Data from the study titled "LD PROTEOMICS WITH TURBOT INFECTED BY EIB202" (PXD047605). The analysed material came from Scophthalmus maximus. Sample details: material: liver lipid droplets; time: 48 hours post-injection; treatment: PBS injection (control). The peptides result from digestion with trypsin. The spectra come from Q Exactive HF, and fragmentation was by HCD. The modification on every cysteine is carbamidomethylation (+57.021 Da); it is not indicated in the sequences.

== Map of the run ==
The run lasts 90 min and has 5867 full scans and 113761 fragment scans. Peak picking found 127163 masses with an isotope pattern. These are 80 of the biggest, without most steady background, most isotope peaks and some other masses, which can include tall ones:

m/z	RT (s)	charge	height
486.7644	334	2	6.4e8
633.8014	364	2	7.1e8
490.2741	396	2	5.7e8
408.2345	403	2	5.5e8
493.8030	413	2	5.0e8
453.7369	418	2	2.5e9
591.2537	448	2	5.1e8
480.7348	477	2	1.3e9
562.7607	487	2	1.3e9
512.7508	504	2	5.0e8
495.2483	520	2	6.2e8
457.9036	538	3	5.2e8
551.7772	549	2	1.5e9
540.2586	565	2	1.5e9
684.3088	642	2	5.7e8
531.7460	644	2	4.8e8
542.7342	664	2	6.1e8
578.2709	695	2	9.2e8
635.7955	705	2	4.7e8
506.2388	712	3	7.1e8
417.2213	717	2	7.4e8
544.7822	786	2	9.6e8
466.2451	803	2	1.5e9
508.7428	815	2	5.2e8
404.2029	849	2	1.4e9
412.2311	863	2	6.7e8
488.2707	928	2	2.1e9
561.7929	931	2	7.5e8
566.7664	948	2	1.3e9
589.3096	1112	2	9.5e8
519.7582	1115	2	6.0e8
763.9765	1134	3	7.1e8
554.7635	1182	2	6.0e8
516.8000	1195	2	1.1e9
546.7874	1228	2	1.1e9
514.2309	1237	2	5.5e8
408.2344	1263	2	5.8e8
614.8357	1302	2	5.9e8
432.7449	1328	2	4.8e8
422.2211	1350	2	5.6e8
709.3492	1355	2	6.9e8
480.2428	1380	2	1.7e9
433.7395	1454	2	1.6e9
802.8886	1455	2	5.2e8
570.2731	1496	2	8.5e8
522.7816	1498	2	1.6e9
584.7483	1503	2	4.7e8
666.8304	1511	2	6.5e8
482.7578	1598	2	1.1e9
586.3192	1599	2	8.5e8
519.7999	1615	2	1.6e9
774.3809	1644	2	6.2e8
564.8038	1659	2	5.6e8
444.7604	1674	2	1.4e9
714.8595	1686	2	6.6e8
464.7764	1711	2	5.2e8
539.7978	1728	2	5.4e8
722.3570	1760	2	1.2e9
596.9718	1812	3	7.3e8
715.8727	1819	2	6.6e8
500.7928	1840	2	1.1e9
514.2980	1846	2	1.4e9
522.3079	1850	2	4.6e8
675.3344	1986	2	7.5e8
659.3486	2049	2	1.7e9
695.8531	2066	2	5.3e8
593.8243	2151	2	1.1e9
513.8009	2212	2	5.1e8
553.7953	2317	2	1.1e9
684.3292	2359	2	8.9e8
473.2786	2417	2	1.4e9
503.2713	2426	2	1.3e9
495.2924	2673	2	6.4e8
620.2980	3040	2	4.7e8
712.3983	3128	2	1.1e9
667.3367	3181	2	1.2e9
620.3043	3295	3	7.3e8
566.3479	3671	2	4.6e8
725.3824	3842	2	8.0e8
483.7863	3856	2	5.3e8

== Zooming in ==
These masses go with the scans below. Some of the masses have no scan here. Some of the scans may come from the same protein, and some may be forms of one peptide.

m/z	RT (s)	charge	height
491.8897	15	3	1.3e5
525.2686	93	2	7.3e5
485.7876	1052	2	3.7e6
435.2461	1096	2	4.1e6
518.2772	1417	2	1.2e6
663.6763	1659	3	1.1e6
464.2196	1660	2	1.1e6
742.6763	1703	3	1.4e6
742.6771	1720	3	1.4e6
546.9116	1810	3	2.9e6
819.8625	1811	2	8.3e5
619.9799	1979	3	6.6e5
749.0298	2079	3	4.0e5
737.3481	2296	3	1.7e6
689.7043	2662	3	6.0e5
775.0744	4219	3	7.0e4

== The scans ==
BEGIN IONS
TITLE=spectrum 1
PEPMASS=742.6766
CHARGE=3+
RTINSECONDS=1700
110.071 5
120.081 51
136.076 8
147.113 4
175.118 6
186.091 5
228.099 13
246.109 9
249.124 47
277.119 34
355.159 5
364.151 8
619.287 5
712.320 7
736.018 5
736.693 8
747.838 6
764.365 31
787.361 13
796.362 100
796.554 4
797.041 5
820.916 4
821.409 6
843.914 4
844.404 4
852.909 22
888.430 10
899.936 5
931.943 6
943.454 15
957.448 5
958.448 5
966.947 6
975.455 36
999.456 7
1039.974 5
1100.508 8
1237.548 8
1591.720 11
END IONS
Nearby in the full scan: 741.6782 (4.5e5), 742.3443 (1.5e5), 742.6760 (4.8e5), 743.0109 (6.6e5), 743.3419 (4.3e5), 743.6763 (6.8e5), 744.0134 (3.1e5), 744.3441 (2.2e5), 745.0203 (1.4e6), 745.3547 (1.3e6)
Interpretation: FESSALPAGEHTNLM[+15.9949]EYASR - 0.99
From: Heat shock protein 75 kDa, mitochondrial (SMAX5B_020700, A0A2U9CQK6)
What each peak is: H immonium 110.071 | F immonium 120.081 | Y immonium 136.076 | y_1 175.118 | int SSA-H2O 228.099 | int SSA 246.109 | a_2 249.124 | b_2 277.119 | int PAGE 355.159 | b_3 364.151 | y_10++ 619.287 | y_12++ 712.320 | y_13++ 747.838 | y_14-CH4SO++ 764.365 | y_14-H2O++ 787.361 | y_14++ 796.362 | y_15-NH3++ 844.404 | y_15++ 852.909 | y_16++ 888.430 | y_17-CH4SO++ 899.936 | y_17++ 931.943 | y_18-CH4SO++ 943.454 | y_18-NH3++ 966.947 | y_18++ 975.455 | y_8 999.456 | y_19++ 1039.974 | y_9 1100.508 | y_10 1237.548 | y_14 1591.720

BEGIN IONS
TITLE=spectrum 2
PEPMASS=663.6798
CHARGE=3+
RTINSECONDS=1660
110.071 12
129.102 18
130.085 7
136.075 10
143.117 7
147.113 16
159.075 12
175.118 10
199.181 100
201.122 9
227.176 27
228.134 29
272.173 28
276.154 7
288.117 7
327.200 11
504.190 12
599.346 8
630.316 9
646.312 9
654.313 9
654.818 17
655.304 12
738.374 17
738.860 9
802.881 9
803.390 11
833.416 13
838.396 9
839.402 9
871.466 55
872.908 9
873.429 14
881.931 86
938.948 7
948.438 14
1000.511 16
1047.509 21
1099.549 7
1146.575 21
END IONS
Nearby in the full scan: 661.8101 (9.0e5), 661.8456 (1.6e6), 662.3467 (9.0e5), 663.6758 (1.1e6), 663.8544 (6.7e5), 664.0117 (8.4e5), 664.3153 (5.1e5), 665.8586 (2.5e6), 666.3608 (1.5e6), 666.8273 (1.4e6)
Interpretation: LISAETDIVVDHYKEEK - 0.99
From: Heat shock protein 75 kDa, mitochondrial (SMAX5B_020700, A0A2U9CQK6)
What each peak is: H immonium 110.071 | y_1-H2O 129.102 | y_1-NH3 130.085 | Y immonium 136.075 | y_1 147.113 | int SA 159.075 | a_2 199.181 | int IS 201.122 | b_2 227.176 | y_2 276.154 | int SAE 288.117 | y_12++ 738.374 | y_13++ 802.881 | y_13++ M+1 803.390 | y_6 833.416 | y_15-H2O++ 872.908 | y_15++ 881.931 | y_7 948.438 | y_8 1047.509 | y_9 1146.575

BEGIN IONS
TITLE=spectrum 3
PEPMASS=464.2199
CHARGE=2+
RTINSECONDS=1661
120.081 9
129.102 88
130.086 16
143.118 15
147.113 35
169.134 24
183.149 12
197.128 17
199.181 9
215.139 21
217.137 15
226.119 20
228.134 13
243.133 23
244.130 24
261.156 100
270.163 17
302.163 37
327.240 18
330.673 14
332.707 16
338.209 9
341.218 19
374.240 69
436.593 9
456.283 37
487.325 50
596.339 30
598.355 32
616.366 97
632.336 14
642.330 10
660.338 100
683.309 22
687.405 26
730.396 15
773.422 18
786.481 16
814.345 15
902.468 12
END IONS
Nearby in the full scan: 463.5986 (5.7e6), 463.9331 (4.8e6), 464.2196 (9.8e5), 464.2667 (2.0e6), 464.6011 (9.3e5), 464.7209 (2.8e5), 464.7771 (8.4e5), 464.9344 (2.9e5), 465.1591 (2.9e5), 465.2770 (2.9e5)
Interpretation: IMMEFEK - 0.70 or something else - 0.30
From: Charged multivesicular body protein 2A (chmp2a, A0A2U9CNA9), if the peptide is right
What each peak is: F immonium 120.081 | y_1-H2O 129.102 | y_1-NH3 130.086 | y_1 147.113 | a_2 217.137 | y_5 683.309 | y_6 814.345
Likely also present: KVVEM[+15.9949]GLEILNK, charge 3, m/z 463.60; its peaks: y_2 261.156 | b_3 327.240 | y_3 374.240 | b_4 456.283 | y_4 487.325 | y_5 616.366 | b_6 660.338 | b_7 773.422 | b_8 902.468

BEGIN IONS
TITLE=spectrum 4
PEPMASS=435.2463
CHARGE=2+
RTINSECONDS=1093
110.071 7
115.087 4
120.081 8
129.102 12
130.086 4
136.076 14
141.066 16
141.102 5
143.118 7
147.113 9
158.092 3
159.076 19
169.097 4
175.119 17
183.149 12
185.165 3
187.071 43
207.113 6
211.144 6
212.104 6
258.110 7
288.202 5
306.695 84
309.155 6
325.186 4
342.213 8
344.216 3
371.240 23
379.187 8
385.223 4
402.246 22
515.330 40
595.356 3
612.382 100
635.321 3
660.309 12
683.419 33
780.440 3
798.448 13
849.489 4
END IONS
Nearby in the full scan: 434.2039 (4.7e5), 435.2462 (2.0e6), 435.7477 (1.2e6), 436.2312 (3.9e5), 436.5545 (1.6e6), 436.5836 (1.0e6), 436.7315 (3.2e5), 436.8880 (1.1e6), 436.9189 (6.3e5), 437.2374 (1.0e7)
Interpretation: ADAPLNIR - 0.99
From: Heat shock protein 75 kDa, mitochondrial (SMAX5B_020700, A0A2U9CQK6)
What each peak is: int AP-CO 141.102 | y_1-NH3 158.092 | a_2 159.076 | int AP 169.097 | y_1 175.119 | int PL-CO 183.149 | b_2 187.071 | int PL 211.144 | b_3 258.110 | y_2 288.202 | y_5++ 306.695 | int PLN 325.186 | y_6++ 342.213 | y_3-NH3 385.223 | y_3 402.246 | y_4 515.330 | y_5-NH3 595.356 | y_5 612.382 | y_6 683.419 | y_7-H2O 780.440 | y_7 798.448

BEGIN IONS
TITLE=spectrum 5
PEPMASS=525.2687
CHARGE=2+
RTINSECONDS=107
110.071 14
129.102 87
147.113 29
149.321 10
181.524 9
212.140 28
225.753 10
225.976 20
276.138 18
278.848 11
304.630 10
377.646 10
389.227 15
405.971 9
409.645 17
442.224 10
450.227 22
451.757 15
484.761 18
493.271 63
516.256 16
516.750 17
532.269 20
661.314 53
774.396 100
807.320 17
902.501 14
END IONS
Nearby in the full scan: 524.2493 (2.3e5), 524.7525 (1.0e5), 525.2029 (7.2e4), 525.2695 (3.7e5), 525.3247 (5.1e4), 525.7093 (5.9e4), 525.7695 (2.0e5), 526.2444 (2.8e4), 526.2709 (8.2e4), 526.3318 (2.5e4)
Interpretation: M[+15.9949]KLEQQEK - 0.99
From: Charged multivesicular body protein 2A (chmp2a, A0A2U9CNA9)
What each peak is: y_1-H2O 129.102 | y_1 147.113 | b_2-CH4SO 212.140 | b_2 276.138 | b_3 389.227 | y_7++ 451.757 | p-CH4SO++ 493.271 | p-H2O++ 516.256 | p-NH3++ 516.750 | y_4 532.269 | y_5 661.314 | b_6 774.396 | y_7 902.501

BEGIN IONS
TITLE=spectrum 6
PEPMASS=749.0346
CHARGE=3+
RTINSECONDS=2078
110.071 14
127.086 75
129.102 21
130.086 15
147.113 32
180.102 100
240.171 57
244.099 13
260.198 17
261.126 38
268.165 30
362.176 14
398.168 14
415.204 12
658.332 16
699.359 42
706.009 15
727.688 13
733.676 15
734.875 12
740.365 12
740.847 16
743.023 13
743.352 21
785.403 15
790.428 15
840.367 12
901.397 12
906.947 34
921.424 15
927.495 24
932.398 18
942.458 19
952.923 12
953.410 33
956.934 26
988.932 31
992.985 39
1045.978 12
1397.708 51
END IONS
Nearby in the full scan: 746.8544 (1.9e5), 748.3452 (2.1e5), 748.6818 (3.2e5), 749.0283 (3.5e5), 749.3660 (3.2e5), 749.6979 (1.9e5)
Interpretation: LM[+15.9949]TAGGETAPMEIHLQSDTVK - 0.90
From: Heat shock protein 75 kDa, mitochondrial (SMAX5B_020700, A0A2U9CQK6)
What each peak is: H immonium 110.071 | y_1-H2O 129.102 | y_1-NH3 130.086 | y_1 147.113 | b_2 261.126 | b_3 362.176 | b_4-H2O 415.204 | y_12++ 699.359 | y_13++ 734.875 | p-H2O+++ 743.023 | p-NH3+++ 743.352 | y_14++ 785.403 | y_7 790.428 | y_17++ 906.947 | y_8 927.495 | y_18++ 942.458 | y_19++ 992.985 | y_12 1397.708

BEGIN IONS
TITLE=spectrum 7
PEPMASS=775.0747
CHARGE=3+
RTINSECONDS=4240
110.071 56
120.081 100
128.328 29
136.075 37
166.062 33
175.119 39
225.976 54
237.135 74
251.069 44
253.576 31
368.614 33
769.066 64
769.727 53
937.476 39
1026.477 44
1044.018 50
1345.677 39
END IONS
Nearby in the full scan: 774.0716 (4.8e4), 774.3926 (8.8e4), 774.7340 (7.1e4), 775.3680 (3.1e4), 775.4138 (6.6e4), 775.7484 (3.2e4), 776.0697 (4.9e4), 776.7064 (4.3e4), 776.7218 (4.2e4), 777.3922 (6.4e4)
Interpretation: no confident match

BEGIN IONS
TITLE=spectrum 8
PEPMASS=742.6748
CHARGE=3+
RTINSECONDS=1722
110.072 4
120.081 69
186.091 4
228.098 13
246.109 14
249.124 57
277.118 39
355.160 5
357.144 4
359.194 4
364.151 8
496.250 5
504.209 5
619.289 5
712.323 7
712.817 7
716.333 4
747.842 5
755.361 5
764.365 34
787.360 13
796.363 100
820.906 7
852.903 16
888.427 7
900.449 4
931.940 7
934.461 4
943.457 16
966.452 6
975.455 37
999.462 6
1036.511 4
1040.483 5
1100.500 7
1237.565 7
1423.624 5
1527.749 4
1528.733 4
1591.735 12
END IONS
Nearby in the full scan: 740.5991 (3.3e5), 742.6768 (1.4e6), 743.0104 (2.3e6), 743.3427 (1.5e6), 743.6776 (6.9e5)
The same precursor as scan 1 and at about the same time. Shared peaks include scan 1's y_12++, y_13++, y_14, y_14++, y_15++, y_16++, y_17++ and y_18++.
Interpretation: FESSALPAGEHTNLM[+15.9949]EYASR - 0.99
From: Heat shock protein 75 kDa, mitochondrial (SMAX5B_020700, A0A2U9CQK6)
What each peak is: H immonium 110.072 | F immonium 120.081 | int SSA-H2O 228.098 | int SSA 246.109 | a_2 249.124 | b_2 277.118 | int PAGE 355.160 | int SSAL 359.194 | b_3 364.151 | y_4 496.250 | b_5-H2O 504.209 | y_10++ 619.289 | y_12++ 712.323 | y_13++ 747.842 | y_14-CH4SO++ 764.365 | y_14-H2O++ 787.360 | y_14++ 796.363 | y_15-CH4SO++ 820.906 | y_15++ 852.903 | y_16++ 888.427 | y_17++ 931.940 | y_18-CH4SO++ 943.457 | y_18-H2O++ 966.452 | y_18++ 975.455 | y_8 999.462 | y_9-CH4SO 1036.511 | y_9 1100.500 | y_10 1237.565 | y_12 1423.624 | y_14 1591.735

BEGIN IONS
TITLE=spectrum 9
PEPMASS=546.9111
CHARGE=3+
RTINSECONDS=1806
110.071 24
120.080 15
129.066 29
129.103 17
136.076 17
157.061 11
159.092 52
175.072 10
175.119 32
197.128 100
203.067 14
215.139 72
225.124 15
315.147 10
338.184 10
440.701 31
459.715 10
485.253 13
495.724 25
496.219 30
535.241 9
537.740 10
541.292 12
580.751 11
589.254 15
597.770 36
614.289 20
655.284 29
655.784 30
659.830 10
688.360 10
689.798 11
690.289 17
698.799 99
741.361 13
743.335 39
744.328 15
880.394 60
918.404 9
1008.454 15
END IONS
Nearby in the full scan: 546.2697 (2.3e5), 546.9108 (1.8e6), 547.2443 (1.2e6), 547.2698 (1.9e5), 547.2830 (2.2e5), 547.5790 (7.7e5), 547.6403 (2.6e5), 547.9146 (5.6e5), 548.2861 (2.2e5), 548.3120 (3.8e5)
Interpretation: EISDWQHEEFYR - 0.99
From: Heat shock protein 75 kDa, mitochondrial (SMAX5B_020700, A0A2U9CQK6)
What each peak is: H immonium 110.071 | F immonium 120.080 | Y immonium 136.076 | W immonium 159.092 | int SD-CO 175.072 | y_1 175.119 | int SD 203.067 | a_2 215.139 | b_2-H2O 225.124 | int WQ 315.147 | y_2 338.184 | y_6++ 440.701 | y_3 485.253 | y_7-H2O++ 495.724 | y_7-NH3++ 496.219 | y_8-NH3++ 589.254 | y_8++ 597.770 | y_4 614.289 | y_9++ 655.284 | y_9++ M+1 655.784 | y_10-H2O++ 689.798 | y_10-NH3++ 690.289 | y_10++ 698.799 | y_5 743.335 | y_6 880.394 | y_7 1008.454

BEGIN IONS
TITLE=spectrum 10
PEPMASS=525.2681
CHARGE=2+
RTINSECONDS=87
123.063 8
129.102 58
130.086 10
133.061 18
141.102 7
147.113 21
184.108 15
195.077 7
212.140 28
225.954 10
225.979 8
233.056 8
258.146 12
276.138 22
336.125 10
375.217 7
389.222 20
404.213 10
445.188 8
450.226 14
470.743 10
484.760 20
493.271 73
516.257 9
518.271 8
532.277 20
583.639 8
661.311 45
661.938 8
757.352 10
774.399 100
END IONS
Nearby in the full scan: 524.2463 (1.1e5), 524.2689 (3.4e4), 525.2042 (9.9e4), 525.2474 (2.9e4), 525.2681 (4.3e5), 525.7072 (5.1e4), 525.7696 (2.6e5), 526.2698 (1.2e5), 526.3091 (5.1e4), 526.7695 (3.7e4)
The same precursor as scan 5 and at about the same time. Shared peaks include that scan's b_2, b_3, y_1, y_4 and y_5.
Interpretation: M[+15.9949]KLEQQEK - 0.99
From: Charged multivesicular body protein 2A (chmp2a, A0A2U9CNA9)
What each peak is: y_1-H2O 129.102 | y_1-NH3 130.086 | y_1 147.113 | b_2-CH4SO 212.140 | y_2-H2O 258.146 | b_2 276.138 | b_3 389.222 | y_3 404.213 | p-CH4SO++ 493.271 | p-H2O++ 516.257 | b_4 518.271 | y_4 532.277 | y_5 661.311 | b_6-NH3 757.352 | y_6 774.399

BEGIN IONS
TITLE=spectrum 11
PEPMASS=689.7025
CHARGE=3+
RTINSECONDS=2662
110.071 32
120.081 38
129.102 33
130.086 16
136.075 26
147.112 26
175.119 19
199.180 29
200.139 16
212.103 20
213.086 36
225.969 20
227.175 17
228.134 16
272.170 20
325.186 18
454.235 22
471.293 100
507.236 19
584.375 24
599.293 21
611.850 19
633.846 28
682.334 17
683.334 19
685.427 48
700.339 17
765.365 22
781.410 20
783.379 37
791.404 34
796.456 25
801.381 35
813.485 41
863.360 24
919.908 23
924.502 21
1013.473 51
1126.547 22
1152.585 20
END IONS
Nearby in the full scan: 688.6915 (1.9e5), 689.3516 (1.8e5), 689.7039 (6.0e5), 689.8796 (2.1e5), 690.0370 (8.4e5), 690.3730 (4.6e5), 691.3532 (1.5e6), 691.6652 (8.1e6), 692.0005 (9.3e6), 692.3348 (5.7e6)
Interpretation: YQHGLTTPDLQQTLPNLK - 0.99
From: UV radiation resistance associated gene (UVRAG, A0A8D2ZHZ2)
What each peak is: H immonium 110.071 | y_1-H2O 129.102 | y_1-NH3 130.086 | Y immonium 136.075 | y_1 147.112 | int NL-CO 200.139 | int PN 212.103 | int PD 213.086 | int NL 228.134 | int LPN 325.186 | y_4 471.293 | b_9++ 507.236 | y_5 584.375 | b_5 599.293 | y_11++ 633.846 | b_6-H2O 682.334 | b_12-NH3++ 683.334 | y_6 685.427 | b_6 700.339 | b_7-H2O 783.379 | y_7-NH3 796.456 | b_7 801.381 | y_7 813.485 | y_8-NH3 924.502 | b_9 1013.473 | b_10 1126.547

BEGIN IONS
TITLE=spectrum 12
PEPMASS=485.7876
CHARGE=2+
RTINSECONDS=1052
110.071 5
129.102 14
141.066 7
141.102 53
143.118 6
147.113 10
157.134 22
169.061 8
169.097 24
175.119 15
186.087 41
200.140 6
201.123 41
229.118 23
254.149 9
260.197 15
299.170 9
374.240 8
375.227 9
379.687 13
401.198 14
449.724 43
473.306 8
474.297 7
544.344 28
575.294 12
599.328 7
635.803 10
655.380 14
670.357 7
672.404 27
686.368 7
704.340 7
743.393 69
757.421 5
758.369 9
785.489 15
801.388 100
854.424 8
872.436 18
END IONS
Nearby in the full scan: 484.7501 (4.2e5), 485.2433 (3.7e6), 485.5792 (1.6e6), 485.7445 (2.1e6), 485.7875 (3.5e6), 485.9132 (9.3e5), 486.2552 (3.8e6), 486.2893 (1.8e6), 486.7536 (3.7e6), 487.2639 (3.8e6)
Interpretation: ANIQAVNLK - 0.99
From: Charged multivesicular body protein 2A (chmp2a, A0A2U9CNA9)
What each peak is: y_1-H2O 129.102 | y_1 147.113 | b_2-NH3 169.061 | b_2 186.087 | y_2 260.197 | b_3 299.170 | y_3 374.240 | y_4 473.306 | y_5 544.344 | y_6-NH3 655.380 | y_6 672.404 | y_7 785.489
Likely also present: VEGPDVDIK, charge 2, m/z 486.26; its peaks: b_2 229.118 | y_3 375.227 | y_6 686.368 | y_7 743.393 | y_8 872.436

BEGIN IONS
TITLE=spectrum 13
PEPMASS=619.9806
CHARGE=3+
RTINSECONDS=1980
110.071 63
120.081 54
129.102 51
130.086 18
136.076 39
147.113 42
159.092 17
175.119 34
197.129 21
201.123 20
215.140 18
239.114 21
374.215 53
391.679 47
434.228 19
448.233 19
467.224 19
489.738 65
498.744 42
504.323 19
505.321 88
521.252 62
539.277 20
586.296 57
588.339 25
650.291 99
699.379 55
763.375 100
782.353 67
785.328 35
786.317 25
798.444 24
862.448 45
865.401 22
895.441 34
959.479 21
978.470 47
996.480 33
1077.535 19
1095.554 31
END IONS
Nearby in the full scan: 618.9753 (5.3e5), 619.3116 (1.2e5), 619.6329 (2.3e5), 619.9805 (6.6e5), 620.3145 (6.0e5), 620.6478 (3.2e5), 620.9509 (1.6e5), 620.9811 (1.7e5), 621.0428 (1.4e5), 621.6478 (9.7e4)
Interpretation: LDTHPAM[+15.9949]ITVLEM[+15.9949]GAAR - 0.99
From: Heat shock protein 75 kDa, mitochondrial (SMAX5B_020700, A0A2U9CQK6)
What each peak is: H immonium 110.071 | y_1 175.119 | int IT-H2O 197.129 | a_2 201.123 | int IT 215.140 | int TH 239.114 | y_4 374.215 | b_7++ 391.679 | b_4 467.224 | b_9-H2O++ 489.738 | b_9++ 498.744 | y_5 521.252 | b_10-H2O++ 539.277 | y_6-CH4SO 586.296 | y_6 650.291 | y_7-CH4SO 699.379 | y_7 763.375 | b_7 782.353 | y_8-CH4SO 798.444 | y_8 862.448 | b_8 895.441 | b_9-H2O 978.470 | b_9 996.480 | b_10-H2O 1077.535 | b_10 1095.554

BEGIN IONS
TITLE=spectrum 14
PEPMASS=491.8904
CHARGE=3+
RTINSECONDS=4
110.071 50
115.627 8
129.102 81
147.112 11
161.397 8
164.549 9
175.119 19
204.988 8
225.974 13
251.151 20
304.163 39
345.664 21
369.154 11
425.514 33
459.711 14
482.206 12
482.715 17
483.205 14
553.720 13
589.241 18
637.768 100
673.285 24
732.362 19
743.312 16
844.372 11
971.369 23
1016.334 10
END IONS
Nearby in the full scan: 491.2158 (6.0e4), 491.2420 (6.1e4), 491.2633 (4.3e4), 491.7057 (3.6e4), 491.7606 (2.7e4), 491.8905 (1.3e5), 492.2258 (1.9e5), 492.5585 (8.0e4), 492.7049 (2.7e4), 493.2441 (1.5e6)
Interpretation: KAPAEGDDDRDER - 0.99
From: Lysosomal amino acid transporter 1 homolog (F2P81_012031, A0A6A4SVM3)
What each peak is: y_1 175.119 | y_2 304.163 | y_5++ 345.664 | y_11+++ 425.514 | y_9++ 553.720 | y_10++ 589.241 | y_11++ 637.768 | y_12++ 673.285

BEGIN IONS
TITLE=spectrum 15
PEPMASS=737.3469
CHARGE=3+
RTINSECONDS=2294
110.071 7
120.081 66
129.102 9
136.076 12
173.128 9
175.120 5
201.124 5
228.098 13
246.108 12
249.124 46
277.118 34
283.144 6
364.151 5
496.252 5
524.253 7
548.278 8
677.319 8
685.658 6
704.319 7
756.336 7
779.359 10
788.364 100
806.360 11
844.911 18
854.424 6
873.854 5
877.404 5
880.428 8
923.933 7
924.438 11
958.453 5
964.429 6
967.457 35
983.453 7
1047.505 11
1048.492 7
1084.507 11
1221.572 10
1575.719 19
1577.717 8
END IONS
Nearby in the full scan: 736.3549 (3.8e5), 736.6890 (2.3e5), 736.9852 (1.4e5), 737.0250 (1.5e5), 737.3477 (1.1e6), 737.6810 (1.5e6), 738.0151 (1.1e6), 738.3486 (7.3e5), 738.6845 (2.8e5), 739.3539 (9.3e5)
Relative to scan 8, the neutral mass is about 15.98 Da lighter. The peaks in common include that scan's b_2, b_3 and y_4. Moved by the same mass, divided by the ion's charge: scan 8's y_9 to 1084.507, y_10 to 1221.572, y_12++ to 704.319, y_14 to 1575.719, y_14++ to 788.364.
Interpretation: FESSALPAGEHTNLMEYASR - 0.99
From: Heat shock protein 75 kDa, mitochondrial (SMAX5B_020700, A0A2U9CQK6)
What each peak is: H immonium 110.071 | F immonium 120.081 | Y immonium 136.076 | y_1 175.120 | int SSA-H2O 228.098 | int SSA 246.108 | a_2 249.124 | b_2 277.118 | b_3 364.151 | y_4 496.252 | y_12++ 704.319 | y_6 756.336 | y_14-H2O++ 779.359 | y_14++ 788.364 | y_15++ 844.911 | y_16++ 880.428 | y_17++ 923.933 | y_17++ M+1 924.438 | y_18-H2O++ 958.453 | y_18++ 967.457 | y_8 983.453 | y_9 1084.507 | y_10 1221.572 | y_14 1575.719
Likely also present: EKEPWTEFAESAEEGNTTR, charge 3, m/z 737.67; its peaks: y_5 548.278 | y_6 677.319 | y_7 806.360 | y_8 877.404 | y_9 964.429

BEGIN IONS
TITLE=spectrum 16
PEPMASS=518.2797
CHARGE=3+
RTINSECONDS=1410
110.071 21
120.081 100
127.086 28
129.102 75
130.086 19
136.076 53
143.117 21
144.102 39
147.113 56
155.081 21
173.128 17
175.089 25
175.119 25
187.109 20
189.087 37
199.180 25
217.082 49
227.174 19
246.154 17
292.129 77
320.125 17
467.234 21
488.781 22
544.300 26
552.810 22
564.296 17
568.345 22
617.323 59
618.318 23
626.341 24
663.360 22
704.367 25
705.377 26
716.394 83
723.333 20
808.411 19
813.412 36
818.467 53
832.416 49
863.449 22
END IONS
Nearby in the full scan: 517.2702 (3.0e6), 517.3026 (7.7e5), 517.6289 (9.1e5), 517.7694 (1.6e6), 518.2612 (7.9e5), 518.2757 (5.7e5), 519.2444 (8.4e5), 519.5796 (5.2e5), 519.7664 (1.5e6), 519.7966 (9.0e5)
Interpretation: no confident match

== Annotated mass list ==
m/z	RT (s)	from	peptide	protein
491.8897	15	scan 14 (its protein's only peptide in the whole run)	KAPAEGDDDRDER	Lysosomal amino acid transporter 1 homolog (A0A6A4SVM3) (rests on one peptide)
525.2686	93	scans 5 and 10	M[+15.9949]KLEQQEK	chmp2a
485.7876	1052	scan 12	ANIQAVNLK	chmp2a
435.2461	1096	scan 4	ADAPLNIR	Heat shock protein 75 kDa, mitochondrial (A0A2U9CQK6)
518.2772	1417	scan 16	not assigned	-
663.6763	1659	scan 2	LISAETDIVVDHYKEEK	Heat shock protein 75 kDa, mitochondrial (A0A2U9CQK6)
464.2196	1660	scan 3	IMMEFEK (uncertain)	chmp2a, if the peptide is right
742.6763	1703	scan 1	FESSALPAGEHTNLM[+15.9949]EYASR	Heat shock protein 75 kDa, mitochondrial (A0A2U9CQK6)
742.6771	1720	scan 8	FESSALPAGEHTNLM[+15.9949]EYASR	Heat shock protein 75 kDa, mitochondrial (A0A2U9CQK6)
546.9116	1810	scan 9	EISDWQHEEFYR	Heat shock protein 75 kDa, mitochondrial (A0A2U9CQK6)
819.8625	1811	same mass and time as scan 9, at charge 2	EISDWQHEEFYR	Heat shock protein 75 kDa, mitochondrial (A0A2U9CQK6)
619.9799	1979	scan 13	LDTHPAM[+15.9949]ITVLEM[+15.9949]GAAR	Heat shock protein 75 kDa, mitochondrial (A0A2U9CQK6)
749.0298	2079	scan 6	LM[+15.9949]TAGGETAPMEIHLQSDTVK	Heat shock protein 75 kDa, mitochondrial (A0A2U9CQK6)
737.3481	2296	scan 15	FESSALPAGEHTNLMEYASR	Heat shock protein 75 kDa, mitochondrial (A0A2U9CQK6)
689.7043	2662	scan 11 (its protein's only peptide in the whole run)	YQHGLTTPDLQQTLPNLK	UVRAG (rests on one peptide)
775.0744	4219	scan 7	not assigned	-

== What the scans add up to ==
- Scans 1, 2, 4, 6, 8, 9, 13 and 15: 6 peptides of Heat shock protein 75 kDa, mitochondrial (SMAX5B_020700, A0A2U9CQK6). These scans cover residues 2578-2598, 2752-2763, 2780-2787, 2917-2936, 2994-3010 and 3050-3066 of its 3151 residues.
- Scans 5, 10 and 12: 2 peptides of Charged multivesicular body protein 2A (chmp2a, A0A2U9CNA9). These scans cover residues 34-41 and 81-89 of its 220 residues. Scan 3 may belong here too.